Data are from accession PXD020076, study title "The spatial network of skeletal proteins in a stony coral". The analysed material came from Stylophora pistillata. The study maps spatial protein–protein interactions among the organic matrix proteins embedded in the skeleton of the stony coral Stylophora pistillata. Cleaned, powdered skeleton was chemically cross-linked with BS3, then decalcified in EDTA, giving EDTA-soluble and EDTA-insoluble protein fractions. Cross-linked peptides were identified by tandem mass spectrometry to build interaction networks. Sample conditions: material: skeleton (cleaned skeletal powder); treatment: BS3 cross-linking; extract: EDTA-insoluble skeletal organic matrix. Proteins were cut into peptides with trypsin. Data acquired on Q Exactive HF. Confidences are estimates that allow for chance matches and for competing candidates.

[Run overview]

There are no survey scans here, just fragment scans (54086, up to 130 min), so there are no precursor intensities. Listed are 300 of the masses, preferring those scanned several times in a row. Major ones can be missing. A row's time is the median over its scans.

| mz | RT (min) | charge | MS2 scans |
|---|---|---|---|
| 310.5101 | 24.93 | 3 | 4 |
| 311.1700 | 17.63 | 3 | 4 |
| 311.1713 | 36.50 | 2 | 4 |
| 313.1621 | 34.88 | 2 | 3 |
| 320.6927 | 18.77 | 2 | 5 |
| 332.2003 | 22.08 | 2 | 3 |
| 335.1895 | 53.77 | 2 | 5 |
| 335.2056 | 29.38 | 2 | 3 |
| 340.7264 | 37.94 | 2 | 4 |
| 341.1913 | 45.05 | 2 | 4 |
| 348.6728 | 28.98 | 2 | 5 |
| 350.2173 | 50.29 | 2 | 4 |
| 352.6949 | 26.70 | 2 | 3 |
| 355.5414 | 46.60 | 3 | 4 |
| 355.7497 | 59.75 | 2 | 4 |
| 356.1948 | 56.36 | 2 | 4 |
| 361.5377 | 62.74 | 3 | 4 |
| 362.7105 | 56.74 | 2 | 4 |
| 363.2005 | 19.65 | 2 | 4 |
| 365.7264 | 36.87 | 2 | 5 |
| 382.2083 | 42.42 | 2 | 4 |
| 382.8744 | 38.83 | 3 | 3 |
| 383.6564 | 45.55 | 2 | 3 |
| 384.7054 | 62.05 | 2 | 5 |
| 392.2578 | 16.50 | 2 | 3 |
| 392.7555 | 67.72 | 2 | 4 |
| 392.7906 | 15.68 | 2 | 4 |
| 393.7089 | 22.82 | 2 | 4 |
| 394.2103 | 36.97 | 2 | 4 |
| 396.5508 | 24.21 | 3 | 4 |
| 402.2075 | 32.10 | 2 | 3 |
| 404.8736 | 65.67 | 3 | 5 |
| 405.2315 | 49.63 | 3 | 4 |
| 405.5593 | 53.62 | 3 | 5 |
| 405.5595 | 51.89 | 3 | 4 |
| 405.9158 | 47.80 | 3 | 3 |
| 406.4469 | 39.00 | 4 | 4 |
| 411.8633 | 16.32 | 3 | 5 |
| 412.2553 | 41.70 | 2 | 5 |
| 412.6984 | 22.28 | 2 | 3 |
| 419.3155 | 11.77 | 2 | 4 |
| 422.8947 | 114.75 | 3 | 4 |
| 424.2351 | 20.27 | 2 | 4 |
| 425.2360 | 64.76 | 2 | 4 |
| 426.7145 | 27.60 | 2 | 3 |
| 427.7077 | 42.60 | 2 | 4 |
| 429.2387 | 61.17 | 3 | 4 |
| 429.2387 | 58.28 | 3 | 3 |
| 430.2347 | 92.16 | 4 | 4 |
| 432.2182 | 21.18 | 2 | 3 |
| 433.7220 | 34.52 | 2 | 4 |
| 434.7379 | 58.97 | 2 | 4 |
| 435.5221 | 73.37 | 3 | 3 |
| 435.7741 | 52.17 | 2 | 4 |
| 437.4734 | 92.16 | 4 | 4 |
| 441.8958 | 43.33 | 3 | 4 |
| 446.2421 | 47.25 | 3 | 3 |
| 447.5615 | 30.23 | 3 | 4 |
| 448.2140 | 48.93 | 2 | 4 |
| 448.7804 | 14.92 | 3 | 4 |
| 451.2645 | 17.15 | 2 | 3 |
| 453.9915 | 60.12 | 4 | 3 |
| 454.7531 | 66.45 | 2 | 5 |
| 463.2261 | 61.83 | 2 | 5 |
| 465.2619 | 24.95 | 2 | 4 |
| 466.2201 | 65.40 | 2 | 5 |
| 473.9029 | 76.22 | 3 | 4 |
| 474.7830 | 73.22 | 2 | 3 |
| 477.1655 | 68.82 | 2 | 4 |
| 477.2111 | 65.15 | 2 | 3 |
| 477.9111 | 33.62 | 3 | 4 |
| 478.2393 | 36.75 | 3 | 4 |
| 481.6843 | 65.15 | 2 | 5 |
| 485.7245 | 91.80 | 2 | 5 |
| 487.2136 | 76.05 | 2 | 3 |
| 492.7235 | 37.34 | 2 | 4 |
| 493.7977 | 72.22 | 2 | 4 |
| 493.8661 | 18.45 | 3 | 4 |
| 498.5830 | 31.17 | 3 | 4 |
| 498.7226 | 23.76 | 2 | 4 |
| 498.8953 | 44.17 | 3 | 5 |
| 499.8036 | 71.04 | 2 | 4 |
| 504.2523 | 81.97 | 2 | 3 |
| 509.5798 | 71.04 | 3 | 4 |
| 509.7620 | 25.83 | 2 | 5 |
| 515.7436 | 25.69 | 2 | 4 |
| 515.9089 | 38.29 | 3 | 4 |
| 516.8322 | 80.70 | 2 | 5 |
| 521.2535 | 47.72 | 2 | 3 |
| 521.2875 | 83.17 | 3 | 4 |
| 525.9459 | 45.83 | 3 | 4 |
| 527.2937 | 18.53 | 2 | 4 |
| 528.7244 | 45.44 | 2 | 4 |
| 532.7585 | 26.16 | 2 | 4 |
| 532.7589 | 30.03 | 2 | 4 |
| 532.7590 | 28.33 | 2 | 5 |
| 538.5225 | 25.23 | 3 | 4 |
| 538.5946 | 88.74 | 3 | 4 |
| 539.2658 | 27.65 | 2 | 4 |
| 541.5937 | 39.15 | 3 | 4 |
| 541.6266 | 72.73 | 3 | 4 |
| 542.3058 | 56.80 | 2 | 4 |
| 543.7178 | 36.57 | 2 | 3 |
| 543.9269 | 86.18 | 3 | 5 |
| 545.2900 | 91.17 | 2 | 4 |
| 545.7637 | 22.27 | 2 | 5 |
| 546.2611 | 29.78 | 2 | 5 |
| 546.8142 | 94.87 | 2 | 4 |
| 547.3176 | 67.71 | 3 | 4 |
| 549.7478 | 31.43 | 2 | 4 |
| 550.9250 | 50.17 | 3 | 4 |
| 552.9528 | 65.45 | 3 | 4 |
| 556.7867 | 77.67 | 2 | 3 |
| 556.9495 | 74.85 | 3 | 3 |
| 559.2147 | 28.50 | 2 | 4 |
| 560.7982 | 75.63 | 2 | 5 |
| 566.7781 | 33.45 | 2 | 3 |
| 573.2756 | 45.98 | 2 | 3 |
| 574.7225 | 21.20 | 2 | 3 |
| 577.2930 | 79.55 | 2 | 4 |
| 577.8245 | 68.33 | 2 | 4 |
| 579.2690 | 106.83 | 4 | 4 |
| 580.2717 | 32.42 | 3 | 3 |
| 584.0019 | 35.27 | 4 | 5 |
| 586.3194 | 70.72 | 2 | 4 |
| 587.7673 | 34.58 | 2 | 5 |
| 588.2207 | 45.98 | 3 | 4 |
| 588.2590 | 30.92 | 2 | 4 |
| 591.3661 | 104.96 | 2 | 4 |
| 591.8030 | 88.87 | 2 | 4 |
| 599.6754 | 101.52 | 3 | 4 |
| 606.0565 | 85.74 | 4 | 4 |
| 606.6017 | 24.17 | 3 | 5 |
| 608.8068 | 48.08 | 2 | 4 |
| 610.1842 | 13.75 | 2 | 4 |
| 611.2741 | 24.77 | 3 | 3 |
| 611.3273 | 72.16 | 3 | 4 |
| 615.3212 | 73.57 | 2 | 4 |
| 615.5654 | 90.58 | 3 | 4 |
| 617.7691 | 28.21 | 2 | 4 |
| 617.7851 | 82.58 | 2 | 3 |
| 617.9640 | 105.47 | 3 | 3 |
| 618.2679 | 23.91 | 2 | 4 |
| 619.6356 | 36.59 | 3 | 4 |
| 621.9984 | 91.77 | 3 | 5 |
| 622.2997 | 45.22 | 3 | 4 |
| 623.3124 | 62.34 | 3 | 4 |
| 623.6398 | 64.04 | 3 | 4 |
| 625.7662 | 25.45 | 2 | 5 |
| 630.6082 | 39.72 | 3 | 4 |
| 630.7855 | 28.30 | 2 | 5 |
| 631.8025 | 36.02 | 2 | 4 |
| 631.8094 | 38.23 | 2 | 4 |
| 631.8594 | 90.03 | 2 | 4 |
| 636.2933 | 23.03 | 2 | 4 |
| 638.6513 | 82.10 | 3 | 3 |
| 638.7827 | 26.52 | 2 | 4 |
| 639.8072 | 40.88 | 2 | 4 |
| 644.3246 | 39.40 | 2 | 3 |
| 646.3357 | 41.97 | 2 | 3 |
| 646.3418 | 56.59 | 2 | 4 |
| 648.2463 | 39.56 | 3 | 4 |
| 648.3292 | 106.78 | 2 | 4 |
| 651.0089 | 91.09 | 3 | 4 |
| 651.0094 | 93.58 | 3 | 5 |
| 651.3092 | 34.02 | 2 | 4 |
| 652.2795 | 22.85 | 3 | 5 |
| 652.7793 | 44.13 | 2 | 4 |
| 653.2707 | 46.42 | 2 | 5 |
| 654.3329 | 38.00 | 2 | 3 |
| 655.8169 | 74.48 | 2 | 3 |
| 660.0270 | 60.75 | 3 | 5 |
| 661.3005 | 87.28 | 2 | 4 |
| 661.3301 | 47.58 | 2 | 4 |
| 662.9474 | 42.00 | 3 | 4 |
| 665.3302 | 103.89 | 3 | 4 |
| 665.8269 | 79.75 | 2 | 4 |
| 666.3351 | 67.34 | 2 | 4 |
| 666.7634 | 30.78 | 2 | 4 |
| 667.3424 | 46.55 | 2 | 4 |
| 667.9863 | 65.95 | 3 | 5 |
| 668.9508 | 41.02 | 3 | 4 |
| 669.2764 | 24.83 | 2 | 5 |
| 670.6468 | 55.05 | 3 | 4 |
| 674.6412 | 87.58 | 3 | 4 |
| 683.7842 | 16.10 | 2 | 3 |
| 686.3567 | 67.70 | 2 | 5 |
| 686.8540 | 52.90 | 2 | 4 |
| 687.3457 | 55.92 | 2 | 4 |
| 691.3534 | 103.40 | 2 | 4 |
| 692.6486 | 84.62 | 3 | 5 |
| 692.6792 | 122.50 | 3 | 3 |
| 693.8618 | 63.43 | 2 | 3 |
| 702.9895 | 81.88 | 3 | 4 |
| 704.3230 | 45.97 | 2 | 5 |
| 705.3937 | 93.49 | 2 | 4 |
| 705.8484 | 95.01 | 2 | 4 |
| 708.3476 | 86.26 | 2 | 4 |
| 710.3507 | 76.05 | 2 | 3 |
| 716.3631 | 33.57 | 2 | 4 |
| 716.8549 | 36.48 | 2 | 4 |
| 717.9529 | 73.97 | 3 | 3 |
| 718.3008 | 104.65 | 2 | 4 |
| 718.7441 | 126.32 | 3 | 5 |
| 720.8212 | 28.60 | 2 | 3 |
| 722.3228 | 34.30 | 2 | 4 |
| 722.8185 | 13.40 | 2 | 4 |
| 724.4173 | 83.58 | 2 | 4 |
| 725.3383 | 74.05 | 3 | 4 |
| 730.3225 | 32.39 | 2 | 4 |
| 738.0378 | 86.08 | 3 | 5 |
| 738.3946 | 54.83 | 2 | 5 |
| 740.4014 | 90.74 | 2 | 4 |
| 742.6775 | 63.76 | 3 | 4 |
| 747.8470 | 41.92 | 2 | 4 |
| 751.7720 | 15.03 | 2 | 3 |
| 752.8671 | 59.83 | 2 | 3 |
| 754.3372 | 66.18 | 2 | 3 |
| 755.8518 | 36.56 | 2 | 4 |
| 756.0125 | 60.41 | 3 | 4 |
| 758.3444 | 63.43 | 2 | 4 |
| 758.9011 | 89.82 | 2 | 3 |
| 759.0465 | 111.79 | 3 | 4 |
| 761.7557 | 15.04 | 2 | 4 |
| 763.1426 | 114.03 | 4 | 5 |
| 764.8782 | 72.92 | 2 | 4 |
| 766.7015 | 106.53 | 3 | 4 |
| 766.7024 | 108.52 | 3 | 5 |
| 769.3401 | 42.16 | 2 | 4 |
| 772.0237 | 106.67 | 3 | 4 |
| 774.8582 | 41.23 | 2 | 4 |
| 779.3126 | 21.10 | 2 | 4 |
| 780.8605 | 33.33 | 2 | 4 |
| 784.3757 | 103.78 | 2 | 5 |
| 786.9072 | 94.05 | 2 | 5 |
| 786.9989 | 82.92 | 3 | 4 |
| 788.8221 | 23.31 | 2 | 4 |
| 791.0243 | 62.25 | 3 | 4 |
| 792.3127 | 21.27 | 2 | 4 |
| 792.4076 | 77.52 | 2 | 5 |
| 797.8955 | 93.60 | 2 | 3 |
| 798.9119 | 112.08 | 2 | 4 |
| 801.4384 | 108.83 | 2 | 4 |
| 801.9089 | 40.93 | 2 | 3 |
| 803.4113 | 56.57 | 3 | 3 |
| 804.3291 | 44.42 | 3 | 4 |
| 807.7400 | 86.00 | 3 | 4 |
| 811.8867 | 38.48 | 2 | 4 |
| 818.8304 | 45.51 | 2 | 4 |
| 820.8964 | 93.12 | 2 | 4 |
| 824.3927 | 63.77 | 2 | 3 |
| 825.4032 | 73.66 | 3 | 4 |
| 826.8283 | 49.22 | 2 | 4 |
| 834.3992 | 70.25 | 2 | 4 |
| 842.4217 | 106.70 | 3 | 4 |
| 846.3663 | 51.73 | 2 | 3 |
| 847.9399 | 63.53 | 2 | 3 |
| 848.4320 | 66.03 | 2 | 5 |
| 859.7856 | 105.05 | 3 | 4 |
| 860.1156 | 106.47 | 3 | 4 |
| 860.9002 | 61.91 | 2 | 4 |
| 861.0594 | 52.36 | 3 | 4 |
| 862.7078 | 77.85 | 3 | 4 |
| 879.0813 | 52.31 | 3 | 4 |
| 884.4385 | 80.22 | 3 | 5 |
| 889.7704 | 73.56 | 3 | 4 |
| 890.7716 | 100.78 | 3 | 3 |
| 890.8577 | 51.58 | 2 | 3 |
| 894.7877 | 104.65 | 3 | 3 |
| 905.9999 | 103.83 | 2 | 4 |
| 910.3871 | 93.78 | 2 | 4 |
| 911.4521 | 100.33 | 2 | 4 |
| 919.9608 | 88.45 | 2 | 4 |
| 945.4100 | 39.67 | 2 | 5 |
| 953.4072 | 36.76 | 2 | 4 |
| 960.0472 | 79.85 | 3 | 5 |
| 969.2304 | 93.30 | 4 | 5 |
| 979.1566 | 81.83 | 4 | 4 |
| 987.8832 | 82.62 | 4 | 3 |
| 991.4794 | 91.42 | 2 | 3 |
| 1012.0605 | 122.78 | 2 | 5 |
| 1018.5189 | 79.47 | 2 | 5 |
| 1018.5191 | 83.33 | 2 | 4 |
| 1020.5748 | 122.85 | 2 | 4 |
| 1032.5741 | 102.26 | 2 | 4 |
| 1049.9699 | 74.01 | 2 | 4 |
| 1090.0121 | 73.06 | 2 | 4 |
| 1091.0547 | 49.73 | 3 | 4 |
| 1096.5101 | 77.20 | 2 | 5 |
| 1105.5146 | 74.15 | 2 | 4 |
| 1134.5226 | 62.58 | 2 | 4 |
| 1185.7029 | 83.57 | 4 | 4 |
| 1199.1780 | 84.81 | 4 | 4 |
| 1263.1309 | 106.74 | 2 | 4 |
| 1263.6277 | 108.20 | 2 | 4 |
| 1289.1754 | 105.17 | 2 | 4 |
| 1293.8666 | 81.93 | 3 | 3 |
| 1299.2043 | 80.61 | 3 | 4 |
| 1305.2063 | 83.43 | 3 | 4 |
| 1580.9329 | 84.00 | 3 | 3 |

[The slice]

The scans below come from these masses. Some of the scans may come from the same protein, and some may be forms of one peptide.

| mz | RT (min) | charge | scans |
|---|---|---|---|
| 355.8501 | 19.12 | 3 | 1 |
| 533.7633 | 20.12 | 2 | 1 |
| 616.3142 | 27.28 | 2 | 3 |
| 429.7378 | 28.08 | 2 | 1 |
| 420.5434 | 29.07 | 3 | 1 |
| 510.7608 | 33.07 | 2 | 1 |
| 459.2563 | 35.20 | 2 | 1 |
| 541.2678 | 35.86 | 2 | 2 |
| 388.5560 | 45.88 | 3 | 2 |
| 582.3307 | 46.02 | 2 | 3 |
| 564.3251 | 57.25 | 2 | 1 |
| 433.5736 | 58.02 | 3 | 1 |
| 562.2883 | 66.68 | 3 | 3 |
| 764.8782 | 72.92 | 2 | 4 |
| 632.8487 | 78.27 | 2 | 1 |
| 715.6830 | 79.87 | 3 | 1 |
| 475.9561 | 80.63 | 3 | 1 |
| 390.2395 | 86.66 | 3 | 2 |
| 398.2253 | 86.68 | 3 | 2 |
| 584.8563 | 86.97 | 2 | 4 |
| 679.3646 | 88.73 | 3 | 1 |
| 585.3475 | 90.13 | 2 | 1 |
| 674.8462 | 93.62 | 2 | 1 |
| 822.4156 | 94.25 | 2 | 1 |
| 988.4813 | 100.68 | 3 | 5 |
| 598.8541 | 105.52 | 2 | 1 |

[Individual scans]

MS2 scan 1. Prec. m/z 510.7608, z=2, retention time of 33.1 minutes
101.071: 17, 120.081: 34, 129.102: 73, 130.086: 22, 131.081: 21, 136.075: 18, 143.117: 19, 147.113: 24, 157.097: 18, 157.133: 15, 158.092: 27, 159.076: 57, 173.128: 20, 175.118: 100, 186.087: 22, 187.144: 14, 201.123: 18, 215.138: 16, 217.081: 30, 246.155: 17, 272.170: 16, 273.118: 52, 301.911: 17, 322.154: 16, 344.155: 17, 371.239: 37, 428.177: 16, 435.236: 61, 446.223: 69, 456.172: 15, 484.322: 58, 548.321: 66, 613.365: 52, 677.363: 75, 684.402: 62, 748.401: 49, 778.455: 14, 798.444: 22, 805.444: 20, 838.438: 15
Possible sequences:
#1 TGNAEIIM[+15.9949]R | 99%
Matched peaks: a2 = 131.081, y1-NH3 = 158.092, b2 = 159.076, y1 = 175.118, int NA = 186.087, b3 = 273.118, y2 = 322.154, b4 = 344.155, y3-CH4SO = 371.239, y3 = 435.236, b5-NH3 = 456.172, y4-CH4SO = 484.322, y4 = 548.321, y5-CH4SO = 613.365, y5 = 677.363, y6-CH4SO = 684.402, y6 = 748.401, y7-CH4SO = 798.444

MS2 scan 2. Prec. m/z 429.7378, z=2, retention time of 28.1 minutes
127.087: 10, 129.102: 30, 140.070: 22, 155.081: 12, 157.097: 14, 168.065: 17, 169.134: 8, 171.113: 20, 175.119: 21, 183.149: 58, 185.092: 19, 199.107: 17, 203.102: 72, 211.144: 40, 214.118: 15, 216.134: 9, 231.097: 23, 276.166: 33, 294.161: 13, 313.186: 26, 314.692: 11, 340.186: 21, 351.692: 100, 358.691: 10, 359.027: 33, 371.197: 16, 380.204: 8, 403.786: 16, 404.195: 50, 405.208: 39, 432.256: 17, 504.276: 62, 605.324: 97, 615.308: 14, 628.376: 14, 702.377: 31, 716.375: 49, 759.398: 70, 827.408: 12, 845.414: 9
Possible sequences:
#1 VGPTVETR | 99%
Matched peaks: int GP-CO = 127.087, a2 = 129.102, int GP = 155.081, b2 = 157.097, int PT-CO = 171.113, y1 = 175.119, int PT = 199.107, int ET-CO = 203.102, int ET = 231.097, y2 = 276.166, y5-H2O++ = 294.161, y6++ = 351.692, y7-H2O++ = 371.197, y7++ = 380.204, y3 = 405.208, y4 = 504.276, y5 = 605.324, y6 = 702.377, y7 = 759.398

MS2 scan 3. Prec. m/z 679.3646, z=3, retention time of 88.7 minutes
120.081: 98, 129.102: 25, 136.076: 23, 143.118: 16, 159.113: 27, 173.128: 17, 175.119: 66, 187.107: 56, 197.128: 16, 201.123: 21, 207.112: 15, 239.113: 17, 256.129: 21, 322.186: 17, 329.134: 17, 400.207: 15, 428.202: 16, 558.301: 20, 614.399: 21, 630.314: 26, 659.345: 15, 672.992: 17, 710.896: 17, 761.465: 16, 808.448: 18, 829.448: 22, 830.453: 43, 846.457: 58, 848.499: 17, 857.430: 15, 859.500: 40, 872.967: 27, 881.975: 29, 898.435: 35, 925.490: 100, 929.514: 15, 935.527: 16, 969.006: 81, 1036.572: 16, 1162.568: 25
Possible sequences:
#1 VSSAGVDREVTSSFQLVVR | 99%
Matched peaks: immonium F = 120.081, a2 = 159.113, int VT-CO = 173.128, y1 = 175.119, b2 = 187.107, int VT = 201.123, b3-H2O = 256.129, y5 = 614.399, y12++ = 710.896, y6 = 761.465, y15++ = 846.457, y7 = 848.499, y16-H2O++ = 872.967, y16++ = 881.975, y17++ = 925.490, y8 = 935.527, y18++ = 969.006, y9 = 1036.572

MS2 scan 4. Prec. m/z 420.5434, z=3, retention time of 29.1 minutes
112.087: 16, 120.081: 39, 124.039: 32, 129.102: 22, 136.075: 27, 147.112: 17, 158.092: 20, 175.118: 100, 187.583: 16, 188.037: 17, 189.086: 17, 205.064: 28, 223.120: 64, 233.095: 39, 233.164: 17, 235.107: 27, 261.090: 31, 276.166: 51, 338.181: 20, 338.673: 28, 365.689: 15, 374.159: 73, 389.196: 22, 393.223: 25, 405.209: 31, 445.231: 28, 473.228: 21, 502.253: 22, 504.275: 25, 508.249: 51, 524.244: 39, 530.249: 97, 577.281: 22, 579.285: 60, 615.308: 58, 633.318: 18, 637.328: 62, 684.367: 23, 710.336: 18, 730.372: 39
Compared with scan 2, this peptide measures about 401.15 Da heavier. Shared peaks include that scan's y1, y2, y3 and y4.
Possible sequences:
#1 RGC[+57.0215]VGPT[+27.9949]VETR | 90%
Matched peaks: immonium R-NH3 = 112.087, y1-NH3 = 158.092, y1 = 175.118, b3++ = 187.583, y2 = 276.166, y6++ = 365.689, b3 = 374.159, y3 = 405.209, a4 = 445.231, b4 = 473.228, a5 = 502.253, y4 = 504.275, b5 = 530.249, y5-H2O = 615.308, y5 = 633.318, y6 = 730.372

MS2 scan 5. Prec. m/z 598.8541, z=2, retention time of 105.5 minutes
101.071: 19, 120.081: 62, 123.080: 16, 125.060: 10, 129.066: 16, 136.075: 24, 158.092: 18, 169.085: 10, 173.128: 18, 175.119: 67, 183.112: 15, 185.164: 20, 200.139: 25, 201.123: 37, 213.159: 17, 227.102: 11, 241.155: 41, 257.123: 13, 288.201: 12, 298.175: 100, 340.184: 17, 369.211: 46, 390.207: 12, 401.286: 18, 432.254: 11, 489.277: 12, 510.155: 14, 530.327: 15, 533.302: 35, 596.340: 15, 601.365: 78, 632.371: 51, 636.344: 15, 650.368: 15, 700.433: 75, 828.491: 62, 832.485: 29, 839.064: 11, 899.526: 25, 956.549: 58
Possible sequences:
#1 [+27.9949]-LVGAQVAELIR | 90%
Matched peaks: immonium Q = 101.071, int GA = 129.066, y1-NH3 = 158.092, y1 = 175.119, a2 = 213.159, b2 = 241.155, int GAQ = 257.123, y2 = 288.201, b3 = 298.175, b4 = 369.211, y3 = 401.286, y4 = 530.327, b6 = 596.340, y5 = 601.365, y6 = 700.433, y7 = 828.491, y8 = 899.526, y9 = 956.549

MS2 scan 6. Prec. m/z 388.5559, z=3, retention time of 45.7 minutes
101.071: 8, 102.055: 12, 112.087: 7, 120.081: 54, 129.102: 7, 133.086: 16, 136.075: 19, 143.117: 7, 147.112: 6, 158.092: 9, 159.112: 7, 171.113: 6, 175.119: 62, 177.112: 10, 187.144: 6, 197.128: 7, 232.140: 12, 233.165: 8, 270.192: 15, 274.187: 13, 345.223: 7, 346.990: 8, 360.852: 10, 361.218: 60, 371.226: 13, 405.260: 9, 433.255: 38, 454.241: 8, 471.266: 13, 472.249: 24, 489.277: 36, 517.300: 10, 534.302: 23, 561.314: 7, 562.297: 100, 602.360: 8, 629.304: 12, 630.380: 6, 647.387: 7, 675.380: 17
Possible sequences:
#1 RIYELQSVR | 99%
Matched peaks: immonium Q = 101.071, immonium E = 102.055, immonium R-NH3 = 112.087, immonium Y = 136.075, y1-NH3 = 158.092, y1 = 175.119, b2 = 270.192, y2 = 274.187, y3 = 361.218, a3 = 405.260, b3 = 433.255, y4-H2O = 471.266, y4-NH3 = 472.249, y4 = 489.277, a4 = 534.302, b4 = 562.297, y5 = 602.360, a5 = 647.387, b5 = 675.380

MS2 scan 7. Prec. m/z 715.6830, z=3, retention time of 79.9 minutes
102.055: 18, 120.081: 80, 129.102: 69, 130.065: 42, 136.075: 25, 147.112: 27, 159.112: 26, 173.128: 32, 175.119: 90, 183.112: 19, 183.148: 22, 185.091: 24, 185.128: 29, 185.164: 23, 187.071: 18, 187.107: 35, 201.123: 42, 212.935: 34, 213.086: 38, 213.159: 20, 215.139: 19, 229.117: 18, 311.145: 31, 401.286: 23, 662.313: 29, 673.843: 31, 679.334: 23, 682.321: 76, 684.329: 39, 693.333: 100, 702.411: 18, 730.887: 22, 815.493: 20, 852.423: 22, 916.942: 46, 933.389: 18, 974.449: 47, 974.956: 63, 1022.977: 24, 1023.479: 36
Possible sequences:
#1 VPDEDEIETC[+57.0215]GNIRDIIR picked at isotope +1 | 90%
Matched peaks: immonium E = 102.055, y1 = 175.119, y3 = 401.286, y11++ = 673.843, y17+++ = 682.321, y14++ = 852.423, y15++ = 916.942, y16++ = 974.449, y16++ iso1 = 974.956, y17++ = 1022.977, y17++ iso1 = 1023.479

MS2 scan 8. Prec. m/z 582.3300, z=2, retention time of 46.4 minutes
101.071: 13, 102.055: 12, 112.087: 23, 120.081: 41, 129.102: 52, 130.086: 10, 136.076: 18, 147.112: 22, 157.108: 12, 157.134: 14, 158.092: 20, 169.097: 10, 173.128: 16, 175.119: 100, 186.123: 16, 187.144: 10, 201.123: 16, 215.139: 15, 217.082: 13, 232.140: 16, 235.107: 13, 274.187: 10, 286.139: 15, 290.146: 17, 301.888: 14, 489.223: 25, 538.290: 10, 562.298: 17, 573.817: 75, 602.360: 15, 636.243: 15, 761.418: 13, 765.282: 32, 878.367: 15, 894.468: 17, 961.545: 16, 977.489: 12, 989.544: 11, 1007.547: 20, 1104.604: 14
Same neutral mass as scan 6, at another charge. Shared peaks include that scan's b4, y1, y2 and y5.
Possible sequences:
#1 RIYELQSVR | 85%
#2 RLYEIARDK | 15%
Different peptides fit this precursor.
Matched peaks (first sequence): immonium Q = 101.071, immonium E = 102.055, immonium R-NH3 = 112.087, immonium Y = 136.076, y1-H2O = 157.108, y1-NH3 = 158.092, y1 = 175.119, y2 = 274.187, b4 = 562.298, prec-NH3++ = 573.817, y5 = 602.360, y7 = 894.468, a8 = 961.545, b8 = 989.544, y8 = 1007.547

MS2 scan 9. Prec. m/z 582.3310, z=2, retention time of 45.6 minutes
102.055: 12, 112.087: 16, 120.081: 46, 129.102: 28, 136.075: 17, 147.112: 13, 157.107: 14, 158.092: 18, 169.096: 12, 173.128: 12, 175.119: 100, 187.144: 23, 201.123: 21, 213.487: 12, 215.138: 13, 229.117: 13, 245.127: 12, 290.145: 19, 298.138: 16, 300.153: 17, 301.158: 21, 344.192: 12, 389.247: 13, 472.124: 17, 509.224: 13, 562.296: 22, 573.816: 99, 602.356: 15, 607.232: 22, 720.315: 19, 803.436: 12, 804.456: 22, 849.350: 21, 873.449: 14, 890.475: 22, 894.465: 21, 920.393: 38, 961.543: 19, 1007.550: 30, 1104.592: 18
Same neutral mass as scan 6, in a different charge state and at about the same time. Recurring here: scan 6's b4, y1 and y5.
Possible sequences:
#1 RIYELQSVR | 99%
Matched peaks: immonium E = 102.055, immonium R-NH3 = 112.087, immonium Y = 136.075, y1-H2O = 157.107, y1-NH3 = 158.092, y1 = 175.119, y3-NH3 = 344.192, b4 = 562.296, prec-NH3++ = 573.816, y5 = 602.356, b6 = 803.436, b7-NH3 = 873.449, b7 = 890.475, y7 = 894.465, y8 = 1007.550

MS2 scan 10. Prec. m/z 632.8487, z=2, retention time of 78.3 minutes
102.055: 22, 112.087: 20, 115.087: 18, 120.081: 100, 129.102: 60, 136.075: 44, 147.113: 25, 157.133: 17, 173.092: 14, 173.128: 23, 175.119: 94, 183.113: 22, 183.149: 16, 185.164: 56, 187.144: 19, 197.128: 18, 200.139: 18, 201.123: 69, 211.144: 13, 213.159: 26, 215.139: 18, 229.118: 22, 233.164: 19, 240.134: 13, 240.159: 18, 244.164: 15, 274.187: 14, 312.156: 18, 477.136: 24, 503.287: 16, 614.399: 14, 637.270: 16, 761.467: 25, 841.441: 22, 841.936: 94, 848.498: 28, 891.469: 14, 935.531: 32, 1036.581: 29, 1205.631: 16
Against scan 3, the neutral mass is about 771.39 Da lighter. Shared peaks include that scan's y1, y5, y6, y7, y8 and y9.
Possible sequences:
#1 EVTSSFQLVVR | 99%
Matched peaks: a1 = 102.055, immonium R-NH3 = 112.087, immonium F = 120.081, y1 = 175.119, int LV-CO = 185.164, a2 = 201.123, int LV = 213.159, b2 = 229.118, y2 = 274.187, b3-H2O = 312.156, y5 = 614.399, y6 = 761.467, y7 = 848.498, y8 = 935.531, y9 = 1036.581

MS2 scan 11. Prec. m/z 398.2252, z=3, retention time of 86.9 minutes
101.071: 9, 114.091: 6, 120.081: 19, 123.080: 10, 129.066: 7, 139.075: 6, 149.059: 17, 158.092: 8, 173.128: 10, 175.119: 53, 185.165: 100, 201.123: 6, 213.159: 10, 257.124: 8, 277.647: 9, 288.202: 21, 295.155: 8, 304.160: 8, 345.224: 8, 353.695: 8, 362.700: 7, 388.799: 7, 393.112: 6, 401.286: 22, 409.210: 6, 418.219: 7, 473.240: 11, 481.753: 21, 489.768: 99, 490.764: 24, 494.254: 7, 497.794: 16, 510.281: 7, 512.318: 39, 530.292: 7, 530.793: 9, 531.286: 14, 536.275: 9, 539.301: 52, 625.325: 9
Compared with scan 5, the neutral mass is about 4.04 Da lighter. Shared peaks include scan 5's y1, y2 and y3.
Possible sequences:
#1 LVGAQVAELIR with an aluminium ion in place of three protons (+23.958 Da); the site is not settled | 90%
Matched peaks: immonium Q = 101.071, int GA = 129.066, y1-NH3 = 158.092, y1 = 175.119, a2 = 185.165, b2 = 213.159, int GAQ = 257.124, y4++ = 277.647, y2 = 288.202, y5-H2O++ = 304.160, y6-H2O++ = 353.695, y6++ = 362.700, y3 = 401.286, y7-NH3++ = 418.219, y9-H2O++ = 481.753, y10-H2O++ = 531.286, y4-H2O = 536.275, y5 = 625.325

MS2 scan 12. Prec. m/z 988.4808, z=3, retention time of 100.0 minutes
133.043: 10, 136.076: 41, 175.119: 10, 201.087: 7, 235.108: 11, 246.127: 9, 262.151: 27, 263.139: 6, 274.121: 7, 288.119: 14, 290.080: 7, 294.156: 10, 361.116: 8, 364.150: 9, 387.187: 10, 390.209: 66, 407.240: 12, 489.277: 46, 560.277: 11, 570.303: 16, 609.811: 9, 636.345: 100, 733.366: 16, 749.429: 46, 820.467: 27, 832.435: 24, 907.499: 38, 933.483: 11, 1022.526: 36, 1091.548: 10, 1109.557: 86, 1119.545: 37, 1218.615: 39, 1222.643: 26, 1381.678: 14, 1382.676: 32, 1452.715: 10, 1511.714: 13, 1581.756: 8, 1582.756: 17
Possible sequences: none found

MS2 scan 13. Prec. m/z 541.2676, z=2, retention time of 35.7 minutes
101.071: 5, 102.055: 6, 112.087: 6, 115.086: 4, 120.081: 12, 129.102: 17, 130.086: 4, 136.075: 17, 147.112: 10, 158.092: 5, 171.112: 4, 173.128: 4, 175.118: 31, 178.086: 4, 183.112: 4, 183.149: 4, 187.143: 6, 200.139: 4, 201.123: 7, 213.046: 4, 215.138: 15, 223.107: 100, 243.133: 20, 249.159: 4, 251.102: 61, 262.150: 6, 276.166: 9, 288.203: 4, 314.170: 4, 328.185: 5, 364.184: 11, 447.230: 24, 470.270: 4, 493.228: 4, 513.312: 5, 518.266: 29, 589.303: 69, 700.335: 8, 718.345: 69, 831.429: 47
Possible sequences:
#1 SYLQ[+0.9840]AAGNTR | 99%
Matched peaks: immonium R-NH3 = 112.087, immonium Y = 136.075, y1-NH3 = 158.092, y1 = 175.118, int LQ[+0.9840]-CO = 215.138, a2 = 223.107, int LQ[+0.9840] = 243.133, b2 = 251.102, y2 = 276.166, int LQ[+0.9840]A = 314.170, b3 = 364.184, y4 = 447.230, b4 = 493.228, y5 = 518.266, y6 = 589.303, y7-H2O = 700.335, y7 = 718.345, y8 = 831.429

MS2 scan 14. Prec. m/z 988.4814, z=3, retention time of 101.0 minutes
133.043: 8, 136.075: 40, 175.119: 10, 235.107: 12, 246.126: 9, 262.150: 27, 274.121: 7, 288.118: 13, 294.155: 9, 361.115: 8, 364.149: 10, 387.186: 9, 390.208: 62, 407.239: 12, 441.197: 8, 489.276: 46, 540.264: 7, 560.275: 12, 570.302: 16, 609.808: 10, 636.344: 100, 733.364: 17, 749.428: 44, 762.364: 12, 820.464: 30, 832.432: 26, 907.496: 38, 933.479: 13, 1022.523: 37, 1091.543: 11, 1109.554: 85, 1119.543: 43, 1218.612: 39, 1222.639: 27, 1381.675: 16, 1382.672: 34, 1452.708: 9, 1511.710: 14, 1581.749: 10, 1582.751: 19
Possible sequences: unidentified

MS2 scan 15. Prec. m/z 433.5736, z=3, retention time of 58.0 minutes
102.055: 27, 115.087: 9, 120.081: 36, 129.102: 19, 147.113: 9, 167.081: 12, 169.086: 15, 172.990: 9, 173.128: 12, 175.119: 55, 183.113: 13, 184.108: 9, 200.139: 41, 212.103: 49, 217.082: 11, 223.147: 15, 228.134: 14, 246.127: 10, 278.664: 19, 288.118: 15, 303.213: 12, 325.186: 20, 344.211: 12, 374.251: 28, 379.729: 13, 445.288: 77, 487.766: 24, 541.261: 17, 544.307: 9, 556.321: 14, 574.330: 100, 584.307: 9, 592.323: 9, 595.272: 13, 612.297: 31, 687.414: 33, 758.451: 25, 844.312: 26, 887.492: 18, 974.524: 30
Possible sequences:
#1 PNLSAALEEAKR | 99%
Matched peaks: immonium E = 102.055, y1 = 175.119, a2 = 184.108, b2 = 212.103, y2 = 303.213, b3 = 325.186, y3 = 374.251, y9++ = 487.766, y10++ = 544.307, y11-H2O++ = 592.323, y8 = 887.492, y9 = 974.524

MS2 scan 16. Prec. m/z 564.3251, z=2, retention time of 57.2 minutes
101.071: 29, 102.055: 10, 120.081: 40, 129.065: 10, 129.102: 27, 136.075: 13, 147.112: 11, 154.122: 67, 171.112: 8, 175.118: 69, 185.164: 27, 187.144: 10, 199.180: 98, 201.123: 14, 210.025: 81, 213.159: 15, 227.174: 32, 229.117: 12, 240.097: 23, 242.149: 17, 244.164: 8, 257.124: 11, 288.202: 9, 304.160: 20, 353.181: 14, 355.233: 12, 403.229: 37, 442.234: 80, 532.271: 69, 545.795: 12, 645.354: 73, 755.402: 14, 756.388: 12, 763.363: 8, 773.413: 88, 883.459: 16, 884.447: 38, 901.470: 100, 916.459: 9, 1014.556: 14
Possible sequences:
#1 LLQQIEVER | 99%
Matched peaks: immonium Q = 101.071, immonium E = 102.055, y1 = 175.118, a2 = 199.180, int EV-CO = 201.123, b2 = 227.174, int EV = 229.117, int LQ = 242.149, int QQ = 257.124, y2 = 304.160, b3 = 355.233, y3 = 403.229, y7-H2O++ = 442.234, y4 = 532.271, y5 = 645.354, y6-H2O = 755.402, y6-NH3 = 756.388, y6 = 773.413, y7-H2O = 883.459, y7-NH3 = 884.447, y7 = 901.470, y8 = 1014.556

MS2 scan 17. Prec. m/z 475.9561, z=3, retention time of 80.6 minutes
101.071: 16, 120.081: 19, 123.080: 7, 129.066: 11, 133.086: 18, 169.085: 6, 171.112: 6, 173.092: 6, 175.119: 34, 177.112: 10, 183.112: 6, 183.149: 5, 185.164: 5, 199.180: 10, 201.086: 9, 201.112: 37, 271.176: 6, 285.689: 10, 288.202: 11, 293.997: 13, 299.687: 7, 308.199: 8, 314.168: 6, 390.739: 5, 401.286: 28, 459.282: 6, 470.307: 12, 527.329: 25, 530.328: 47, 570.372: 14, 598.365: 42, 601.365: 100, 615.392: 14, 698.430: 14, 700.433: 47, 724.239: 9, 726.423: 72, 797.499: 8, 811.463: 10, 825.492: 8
Compared with scan 5, the neutral mass is about 229.15 Da heavier. Recurring here: scan 5's y1, y2, y3, y4, y5 and y6. Shifted by that mass: scan 5's b2 to 470.307 (b4 here), b3 to 527.329 (b5 here), b4 to 598.365 (b6 here), b6 to 825.492 (b8 here).
Possible sequences:
#1 TRLVGAQVAELIR | 99%
Matched peaks: immonium Q = 101.071, int GA = 129.066, int VA = 171.112, int AE-CO = 173.092, y1 = 175.119, int AE = 201.086, y2-NH3 = 271.176, y2 = 288.202, b6++ = 299.687, int AEL = 314.168, y3 = 401.286, b4 = 470.307, b5 = 527.329, y4 = 530.328, a6 = 570.372, b6 = 598.365, y5 = 601.365, a7 = 698.430, y6 = 700.433, b7 = 726.423, a8 = 797.499, y7-NH3 = 811.463, b8 = 825.492

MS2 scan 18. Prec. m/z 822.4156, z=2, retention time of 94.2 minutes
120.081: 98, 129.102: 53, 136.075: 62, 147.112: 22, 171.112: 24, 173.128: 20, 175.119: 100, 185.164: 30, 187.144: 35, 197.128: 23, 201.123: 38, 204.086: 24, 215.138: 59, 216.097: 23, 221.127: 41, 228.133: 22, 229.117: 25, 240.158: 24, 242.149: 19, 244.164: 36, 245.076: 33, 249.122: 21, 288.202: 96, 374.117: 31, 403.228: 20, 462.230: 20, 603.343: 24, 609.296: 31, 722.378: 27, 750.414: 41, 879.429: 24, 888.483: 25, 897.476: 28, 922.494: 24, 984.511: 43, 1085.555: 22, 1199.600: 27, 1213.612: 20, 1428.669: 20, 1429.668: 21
Possible sequences:
#1 ITGGNSQSFFSIDIR picked at isotope +2 | 50%
#2 ITGGN[+0.9840]SQSFFSIDIR picked at isotope +1 | 50%
A deamidated peptide is hard to tell from a heavier isotope of the unmodified one.
Matched peaks (first sequence): immonium F = 120.081, int SI-CO = 173.128, y1 = 175.119, a2 = 187.144, b2-H2O = 197.128, int SI = 201.123, b2 = 215.138, int SQ = 216.097, int ID = 229.117, a3 = 244.164, y2 = 288.202, y3 = 403.228, y5 = 603.343, y6 = 750.414, y7 = 897.476, y8 = 984.511, y10 = 1199.600

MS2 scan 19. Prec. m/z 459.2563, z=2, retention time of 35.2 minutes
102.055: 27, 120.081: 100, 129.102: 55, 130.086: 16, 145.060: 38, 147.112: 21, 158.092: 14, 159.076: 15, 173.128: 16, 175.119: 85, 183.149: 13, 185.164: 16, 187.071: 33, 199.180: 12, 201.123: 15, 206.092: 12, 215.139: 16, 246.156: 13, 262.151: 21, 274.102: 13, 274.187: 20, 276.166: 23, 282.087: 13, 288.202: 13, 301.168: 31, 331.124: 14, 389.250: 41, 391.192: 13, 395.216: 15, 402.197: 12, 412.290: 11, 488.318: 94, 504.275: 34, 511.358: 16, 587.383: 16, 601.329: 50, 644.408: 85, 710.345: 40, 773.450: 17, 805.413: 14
Possible sequences:
#1 SGEGVVITR | 99%
Matched peaks: immonium E = 102.055, b2 = 145.060, y1-NH3 = 158.092, y1 = 175.119, b3 = 274.102, y2 = 276.166, b4 = 331.124, y3 = 389.250, y4 = 488.318, y5 = 587.383, y6 = 644.408, y7 = 773.450

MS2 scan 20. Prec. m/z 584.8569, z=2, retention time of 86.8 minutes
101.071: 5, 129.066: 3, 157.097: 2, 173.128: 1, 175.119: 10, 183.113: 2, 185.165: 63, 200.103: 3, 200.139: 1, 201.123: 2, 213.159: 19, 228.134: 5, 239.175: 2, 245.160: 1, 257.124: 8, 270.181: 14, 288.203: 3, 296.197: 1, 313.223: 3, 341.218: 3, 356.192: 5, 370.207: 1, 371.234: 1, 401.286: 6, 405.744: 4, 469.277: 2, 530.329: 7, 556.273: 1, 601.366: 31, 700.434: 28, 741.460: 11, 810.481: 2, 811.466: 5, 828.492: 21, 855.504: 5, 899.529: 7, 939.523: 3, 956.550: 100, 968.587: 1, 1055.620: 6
Compared with scan 11, this peptide measures about 23.95 Da lighter. Recurring here: that scan's b2, y1, y2 and y3. Shifted by that mass: scan 11's y5 to 601.366.
Possible sequences:
#1 LVGAQVAELIR | 99%
Matched peaks: immonium Q = 101.071, int GA = 129.066, int VG = 157.097, y1 = 175.119, a2 = 185.165, int AQ = 200.103, int QV-CO = 200.139, b2 = 213.159, int QV = 228.134, int GAQ = 257.124, b3 = 270.181, y2 = 288.203, a4 = 313.223, b4 = 341.218, int VGAQ = 356.192, int AQVA = 370.207, y3 = 401.286, y7-H2O++ = 405.744, b5 = 469.277, y4 = 530.329, y5 = 601.366, y6 = 700.434, y7-H2O = 810.481, y7-NH3 = 811.466, y7 = 828.492, y8 = 899.529, y9-NH3 = 939.523, y9 = 956.550, y10 = 1055.620

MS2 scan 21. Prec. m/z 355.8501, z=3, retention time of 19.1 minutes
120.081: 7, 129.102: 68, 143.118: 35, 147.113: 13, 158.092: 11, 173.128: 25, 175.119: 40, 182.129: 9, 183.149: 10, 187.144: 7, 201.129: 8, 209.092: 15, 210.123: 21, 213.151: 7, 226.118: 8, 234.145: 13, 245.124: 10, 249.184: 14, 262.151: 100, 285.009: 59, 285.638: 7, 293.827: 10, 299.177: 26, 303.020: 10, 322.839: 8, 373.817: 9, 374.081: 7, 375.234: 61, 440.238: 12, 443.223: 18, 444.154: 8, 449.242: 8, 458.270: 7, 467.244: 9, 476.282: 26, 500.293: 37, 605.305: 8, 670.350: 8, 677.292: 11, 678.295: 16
Possible sequences:
#1 NKAEM[+15.9949]TLSR | 98%
Matched peaks: y1-NH3 = 158.092, y1 = 175.119, b2-NH3 = 226.118, y2-NH3 = 245.124, y2 = 262.151, y3 = 375.234, b4 = 443.223, y4-H2O = 458.270, y8-H2O++ = 467.244, y4 = 476.282, y5-H2O = 605.305

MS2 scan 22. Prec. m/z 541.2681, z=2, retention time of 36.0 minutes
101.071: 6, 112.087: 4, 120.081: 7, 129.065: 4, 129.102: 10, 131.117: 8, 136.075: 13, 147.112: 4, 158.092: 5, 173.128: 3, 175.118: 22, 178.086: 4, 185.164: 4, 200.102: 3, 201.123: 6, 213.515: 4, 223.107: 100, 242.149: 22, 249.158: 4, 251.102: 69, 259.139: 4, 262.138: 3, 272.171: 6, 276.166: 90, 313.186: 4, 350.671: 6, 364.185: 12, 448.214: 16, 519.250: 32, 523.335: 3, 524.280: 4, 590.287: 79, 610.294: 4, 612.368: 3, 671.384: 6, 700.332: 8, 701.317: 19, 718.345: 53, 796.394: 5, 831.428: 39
Same precursor as scan 13 and at about the same time. A modification may sit on another residue here, which would move the fragments between the two sites. Recurring here: that scan's b2, b3, y1, y2, y7 and y8.
Possible sequences:
#1 SYLQAAGN[+0.9840]TR | 99%
Matched peaks: immonium Q = 101.071, immonium R-NH3 = 112.087, int AG = 129.065, immonium Y = 136.075, y1-NH3 = 158.092, y1 = 175.118, int QA = 200.102, a2 = 223.107, int LQ = 242.149, b2 = 251.102, y2-NH3 = 259.139, y2 = 276.166, int LQA = 313.186, y7-H2O++ = 350.671, b3 = 364.185, y4 = 448.214, y5 = 519.250, y6 = 590.287, y7-H2O = 700.332, y7-NH3 = 701.317, y7 = 718.345, y8 = 831.428

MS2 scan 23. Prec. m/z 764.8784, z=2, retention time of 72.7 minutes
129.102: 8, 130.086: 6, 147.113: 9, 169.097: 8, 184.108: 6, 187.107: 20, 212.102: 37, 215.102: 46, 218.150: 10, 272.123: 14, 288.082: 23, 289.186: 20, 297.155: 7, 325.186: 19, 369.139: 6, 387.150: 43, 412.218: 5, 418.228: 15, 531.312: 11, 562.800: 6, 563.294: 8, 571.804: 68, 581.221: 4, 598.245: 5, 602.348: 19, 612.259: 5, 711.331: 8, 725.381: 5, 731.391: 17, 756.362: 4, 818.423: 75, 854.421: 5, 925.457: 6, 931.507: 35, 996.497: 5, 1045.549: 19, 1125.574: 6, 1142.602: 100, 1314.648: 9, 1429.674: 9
Possible sequences:
#1 VDGDPNLSAALEEAK | 85%
Matched peaks: y1-H2O = 129.102, y1-NH3 = 130.086, y1 = 147.113, int PN-CO = 184.108, a2 = 187.107, int PN = 212.102, b2 = 215.102, y2 = 218.150, b3 = 272.123, int DGD = 288.082, int PNL = 325.186, b4-H2O = 369.139, b4 = 387.150, int PNLS = 412.218, y11-H2O++ = 562.800, y11-NH3++ = 563.294, y11++ = 571.804, b6-NH3 = 581.221, b6 = 598.245, b7 = 711.331, y7 = 731.391, prec-NH3++ = 756.362, y8 = 818.423, y9 = 931.507, y10 = 1045.549, y11-NH3 = 1125.574, y11 = 1142.602, y13 = 1314.648, y14 = 1429.674

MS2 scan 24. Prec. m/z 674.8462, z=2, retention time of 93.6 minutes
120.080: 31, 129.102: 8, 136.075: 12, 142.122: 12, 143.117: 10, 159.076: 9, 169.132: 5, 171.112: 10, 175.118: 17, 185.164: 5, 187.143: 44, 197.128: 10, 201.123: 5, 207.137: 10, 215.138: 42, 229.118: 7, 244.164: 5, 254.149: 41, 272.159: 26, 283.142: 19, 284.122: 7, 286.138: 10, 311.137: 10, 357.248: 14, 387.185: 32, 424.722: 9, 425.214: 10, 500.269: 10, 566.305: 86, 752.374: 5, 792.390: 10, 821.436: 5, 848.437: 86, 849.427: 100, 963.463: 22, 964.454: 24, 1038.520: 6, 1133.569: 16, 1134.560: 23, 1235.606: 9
Possible sequences:
#1 ITGLDPAN[+0.9840]PFFR | 98%
Matched peaks: immonium F = 120.080, int GL-CO = 143.117, int TG = 159.076, int GL = 171.112, y1 = 175.118, a2 = 187.143, b2-H2O = 197.128, int LD-CO = 201.123, b2 = 215.138, int LD = 229.118, a3 = 244.164, b3-H2O = 254.149, b3 = 272.159, int DPA = 284.122, int GLD = 286.138, int TGLD = 387.185, y7++ = 425.214, b5 = 500.269, y4 = 566.305, y6 = 752.374, y7 = 849.427, y8 = 964.454, y10 = 1134.560, y11 = 1235.606

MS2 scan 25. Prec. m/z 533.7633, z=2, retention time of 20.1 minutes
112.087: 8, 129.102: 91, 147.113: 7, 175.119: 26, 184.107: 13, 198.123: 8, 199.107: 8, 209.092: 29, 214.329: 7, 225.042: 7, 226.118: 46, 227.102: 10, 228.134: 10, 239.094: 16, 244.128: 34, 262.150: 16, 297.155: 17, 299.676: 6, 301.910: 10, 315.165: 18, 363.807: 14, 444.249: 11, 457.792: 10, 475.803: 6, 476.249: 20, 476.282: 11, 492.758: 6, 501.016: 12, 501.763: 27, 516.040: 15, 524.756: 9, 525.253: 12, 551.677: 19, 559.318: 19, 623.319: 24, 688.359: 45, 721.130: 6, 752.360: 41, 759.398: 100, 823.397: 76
Compared with scan 21, the neutral mass is about 0.98 Da heavier. Recurring here: scan 21's y1, y2 and y4.
Possible sequences:
#1 N[+0.9840]KAEM[+15.9949]TLSR | 99%
Matched peaks: immonium R-NH3 = 112.087, y1 = 175.119, b2-H2O = 226.118, b2-NH3 = 227.102, b2 = 244.128, y2 = 262.150, b3-H2O = 297.155, b3 = 315.165, y8-CH4SO++ = 444.249, y8++ = 476.249, y4 = 476.282, prec-CH4SO++ = 501.763, prec-H2O++ = 524.756, prec-NH3++ = 525.253, y5-CH4SO = 559.318, y5 = 623.319, y6-CH4SO = 688.359, y6 = 752.360, y7-CH4SO = 759.398, y7 = 823.397

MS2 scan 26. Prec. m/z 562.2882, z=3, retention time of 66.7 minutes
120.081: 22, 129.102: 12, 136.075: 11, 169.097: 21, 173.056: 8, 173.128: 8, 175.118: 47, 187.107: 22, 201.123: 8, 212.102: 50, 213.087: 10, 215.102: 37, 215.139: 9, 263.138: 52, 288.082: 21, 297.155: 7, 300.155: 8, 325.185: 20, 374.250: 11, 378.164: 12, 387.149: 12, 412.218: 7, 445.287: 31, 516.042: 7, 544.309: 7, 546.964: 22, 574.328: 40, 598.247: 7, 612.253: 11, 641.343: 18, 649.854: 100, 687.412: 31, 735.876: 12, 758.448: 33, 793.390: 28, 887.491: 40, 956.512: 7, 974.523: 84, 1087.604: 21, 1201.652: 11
Relative to scan 15, this peptide measures about 386.14 Da heavier. Recurring here: scan 15's y1, y3, y8, y9 and y10++. Shifted by that mass: scan 15's b2 to 598.247 (b6 here).
Possible sequences:
#1 VDGN[+0.9840]PNLSAALEEAKR | 95%
Matched peaks: int DG = 173.056, int LS-CO = 173.128, y1 = 175.118, a2 = 187.107, int LS = 201.123, int PN = 212.102, int N[+0.9840]P = 213.087, b2 = 215.102, int DGN[+0.9840] = 288.082, int PNL = 325.185, y3 = 374.250, b4 = 387.149, int PNLS = 412.218, y10++ = 544.309, b6 = 598.247, y12-NH3++ = 641.343, y12++ = 649.854, y14++ = 735.876, y15++ = 793.390, y8 = 887.491, y9-H2O = 956.512, y9 = 974.523, y10 = 1087.604, y11 = 1201.652

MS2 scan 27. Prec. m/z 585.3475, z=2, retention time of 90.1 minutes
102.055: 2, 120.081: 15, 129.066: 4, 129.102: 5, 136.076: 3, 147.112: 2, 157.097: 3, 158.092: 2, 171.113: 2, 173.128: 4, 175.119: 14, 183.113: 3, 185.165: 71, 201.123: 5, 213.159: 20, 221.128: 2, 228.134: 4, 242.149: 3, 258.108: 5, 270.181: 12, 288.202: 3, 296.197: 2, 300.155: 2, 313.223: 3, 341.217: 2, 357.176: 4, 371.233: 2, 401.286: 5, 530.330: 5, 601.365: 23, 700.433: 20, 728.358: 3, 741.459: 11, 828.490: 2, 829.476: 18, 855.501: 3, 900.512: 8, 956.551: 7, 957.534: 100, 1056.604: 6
Compared with scan 20, this peptide measures about 0.98 Da heavier. Recurring here: scan 20's b3, b4, y1, y2, y3, y4, y5 and y6. Moved by the same mass: that scan's y7 to 829.476, y8 to 900.512, y9 to 957.534, y10 to 1056.604.
Possible sequences:
#1 LVGAQ[+0.9840]VAELIR | 99%
Matched peaks: immonium E = 102.055, int GA = 129.066, int VG-CO = 129.102, int VG = 157.097, y1-NH3 = 158.092, int VA = 171.113, y1 = 175.119, a2 = 185.165, b2 = 213.159, int VGA = 228.134, int GAQ[+0.9840] = 258.108, b3 = 270.181, y2 = 288.202, int AQ[+0.9840]V = 300.155, a4 = 313.223, b4 = 341.217, int VGAQ[+0.9840] = 357.176, y3 = 401.286, y4 = 530.330, y5 = 601.365, y6 = 700.433, y7 = 829.476, y8 = 900.512, y9 = 957.534, y10 = 1056.604

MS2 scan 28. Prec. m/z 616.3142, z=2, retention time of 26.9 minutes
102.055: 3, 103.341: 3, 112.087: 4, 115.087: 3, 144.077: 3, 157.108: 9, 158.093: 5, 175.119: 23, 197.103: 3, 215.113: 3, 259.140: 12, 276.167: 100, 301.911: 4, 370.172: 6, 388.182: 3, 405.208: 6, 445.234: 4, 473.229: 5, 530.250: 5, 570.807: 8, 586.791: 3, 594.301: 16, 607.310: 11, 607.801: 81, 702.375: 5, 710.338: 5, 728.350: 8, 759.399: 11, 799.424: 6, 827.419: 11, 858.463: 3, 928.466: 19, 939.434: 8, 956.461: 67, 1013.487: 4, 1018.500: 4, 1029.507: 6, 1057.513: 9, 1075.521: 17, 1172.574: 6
Relative to scan 4, the neutral mass is about 27.99 Da lighter. Shared peaks include that scan's b4, b5, y1, y2 and y3. Moved by the same mass: that scan's y6 to 702.375.
Possible sequences:
#1 RGC[+57.0215]VGPTVETR | 99%
Matched peaks: immonium E = 102.055, immonium R-NH3 = 112.087, y1-H2O = 157.108, y1-NH3 = 158.093, y1 = 175.119, b2-NH3 = 197.103, y2-NH3 = 259.140, y2 = 276.167, y3-NH3 = 388.182, y3 = 405.208, a4 = 445.234, b4 = 473.229, b5 = 530.250, prec-H2O++ = 607.310, prec-NH3++ = 607.801, y6 = 702.375, b7-H2O = 710.338, b7 = 728.350, y7 = 759.399, a8 = 799.424, b8 = 827.419, y8 = 858.463, a9 = 928.466, b9-NH3 = 939.434, b9 = 956.461, y9 = 1018.500, a10 = 1029.507, b10 = 1057.513, y10 = 1075.521

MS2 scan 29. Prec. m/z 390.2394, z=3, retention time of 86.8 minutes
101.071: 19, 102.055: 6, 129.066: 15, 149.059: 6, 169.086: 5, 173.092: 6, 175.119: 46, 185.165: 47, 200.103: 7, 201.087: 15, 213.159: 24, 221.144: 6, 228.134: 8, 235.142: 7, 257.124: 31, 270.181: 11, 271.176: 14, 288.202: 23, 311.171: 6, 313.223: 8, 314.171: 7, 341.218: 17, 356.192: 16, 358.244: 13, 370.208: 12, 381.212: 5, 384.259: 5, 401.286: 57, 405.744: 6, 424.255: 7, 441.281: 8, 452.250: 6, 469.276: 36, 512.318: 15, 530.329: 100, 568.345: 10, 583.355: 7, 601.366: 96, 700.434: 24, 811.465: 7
Same neutral mass as scan 20, in a different charge state and at about the same time. Shared peaks include that scan's b4, b5, y1, y2, y3, y4, y5 and y6.
Possible sequences:
#1 LVGAQVAELIR | 99%
Matched peaks: immonium Q = 101.071, immonium E = 102.055, int GA = 129.066, int AE-CO = 173.092, y1 = 175.119, a2 = 185.165, int AQ = 200.103, int AE = 201.087, b2 = 213.159, int QV = 228.134, int GAQ = 257.124, b3 = 270.181, y2-NH3 = 271.176, y2 = 288.202, a4 = 313.223, int AEL = 314.171, b4 = 341.218, int VGAQ = 356.192, int AQVA = 370.208, y3-NH3 = 384.259, y3 = 401.286, y7-H2O++ = 405.744, a5 = 441.281, b5-NH3 = 452.250, b5 = 469.276, y4-H2O = 512.318, y4 = 530.329, b6 = 568.345, y5-H2O = 583.355, y5 = 601.366, y6 = 700.434, y7-NH3 = 811.465

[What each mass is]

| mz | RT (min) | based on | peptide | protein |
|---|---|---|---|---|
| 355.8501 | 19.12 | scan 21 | NKAEM[+15.9949]TLSR | Pnliprp1 |
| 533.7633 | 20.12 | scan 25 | N[+0.9840]KAEM[+15.9949]TLSR | Pnliprp1 |
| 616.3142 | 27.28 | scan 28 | RGC[+57.0215]VGPTVETR | Thrombospondin-like protein (M1TA62) |
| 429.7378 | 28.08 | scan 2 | VGPTVETR | Thrombospondin-like protein (M1TA62) |
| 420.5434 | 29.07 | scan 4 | RGC[+57.0215]VGPT[+27.9949]VETR | Thrombospondin-like protein (M1TA62) |
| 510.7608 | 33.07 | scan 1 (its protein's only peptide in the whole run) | TGNAEIIM[+15.9949]R | Col6a2 (rests on one peptide) |
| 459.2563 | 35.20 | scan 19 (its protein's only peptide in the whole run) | SGEGVVITR | Asah1 (rests on one peptide) |
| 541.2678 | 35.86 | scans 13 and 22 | SYLQ[+0.9840]AAGNTR | Pnliprp1 |
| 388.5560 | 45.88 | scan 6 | RIYELQSVR | Thrombospondin-like protein (M1TA62) |
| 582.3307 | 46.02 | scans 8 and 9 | RIYELQSVR | Thrombospondin-like protein (M1TA62) |
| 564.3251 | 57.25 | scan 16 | LLQQIEVER | FAT4 |
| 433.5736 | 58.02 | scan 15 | PNLSAALEEAKR | Thrombospondin-like protein (M1TA62) |
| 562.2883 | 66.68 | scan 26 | VDGN[+0.9840]PNLSAALEEAKR | Thrombospondin-like protein (M1TA62) |
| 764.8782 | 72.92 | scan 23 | VDGDPNLSAALEEAK | HMCN1 |
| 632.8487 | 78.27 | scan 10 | EVTSSFQLVVR | FAT4 |
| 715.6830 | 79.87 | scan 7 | VPDEDEIETC[+57.0215]GNIRDIIR picked at isotope +1 | FAT4 |
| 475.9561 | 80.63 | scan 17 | TRLVGAQVAELIR | Pnliprp1 |
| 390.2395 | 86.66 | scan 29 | LVGAQVAELIR | Pnliprp1 |
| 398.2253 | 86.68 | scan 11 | LVGAQVAELIR plus an aluminium ion in place of three protons (+23.958 Da), site not determined | Pnliprp1 |
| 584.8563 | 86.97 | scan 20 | LVGAQVAELIR | Pnliprp1 |
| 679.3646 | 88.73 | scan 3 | VSSAGVDREVTSSFQLVVR | FAT4 |
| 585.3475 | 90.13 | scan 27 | LVGAQ[+0.9840]VAELIR | Pnliprp1 |
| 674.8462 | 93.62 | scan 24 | ITGLDPAN[+0.9840]PFFR | Pnliprp1 |
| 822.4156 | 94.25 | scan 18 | ITGGNSQSFFSIDIR picked at isotope +2 (uncertain) | FAT4 |
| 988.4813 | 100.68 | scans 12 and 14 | unknown | - |
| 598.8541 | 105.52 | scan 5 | [+27.9949]-LVGAQVAELIR | Pnliprp1 |

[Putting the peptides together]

- Scans 2, 4, 6, 8, 9, 15, 26 and 28: 5 peptides of Thrombospondin-like protein (M1TA62). These scans cover residues 62-85 and 207-217 of its 279 residues.
- Scans 3, 7, 10, 16 and 18: 5 peptides of Hedgehog protein (FAT4, A0A2B4SLS5). These scans cover residues 32-49, 2072-2086, 2615-2633 and 2715-2723 of its 3508 residues.
- Scans 5, 11, 13, 17, 20, 21, 22, 24, 25, 27 and 29: 5 peptides of Inactive pancreatic lipase-related protein 1 (Pnliprp1, A0A2B4SNE4). These scans cover residues 169-189 and 224-244 of its 648 residues.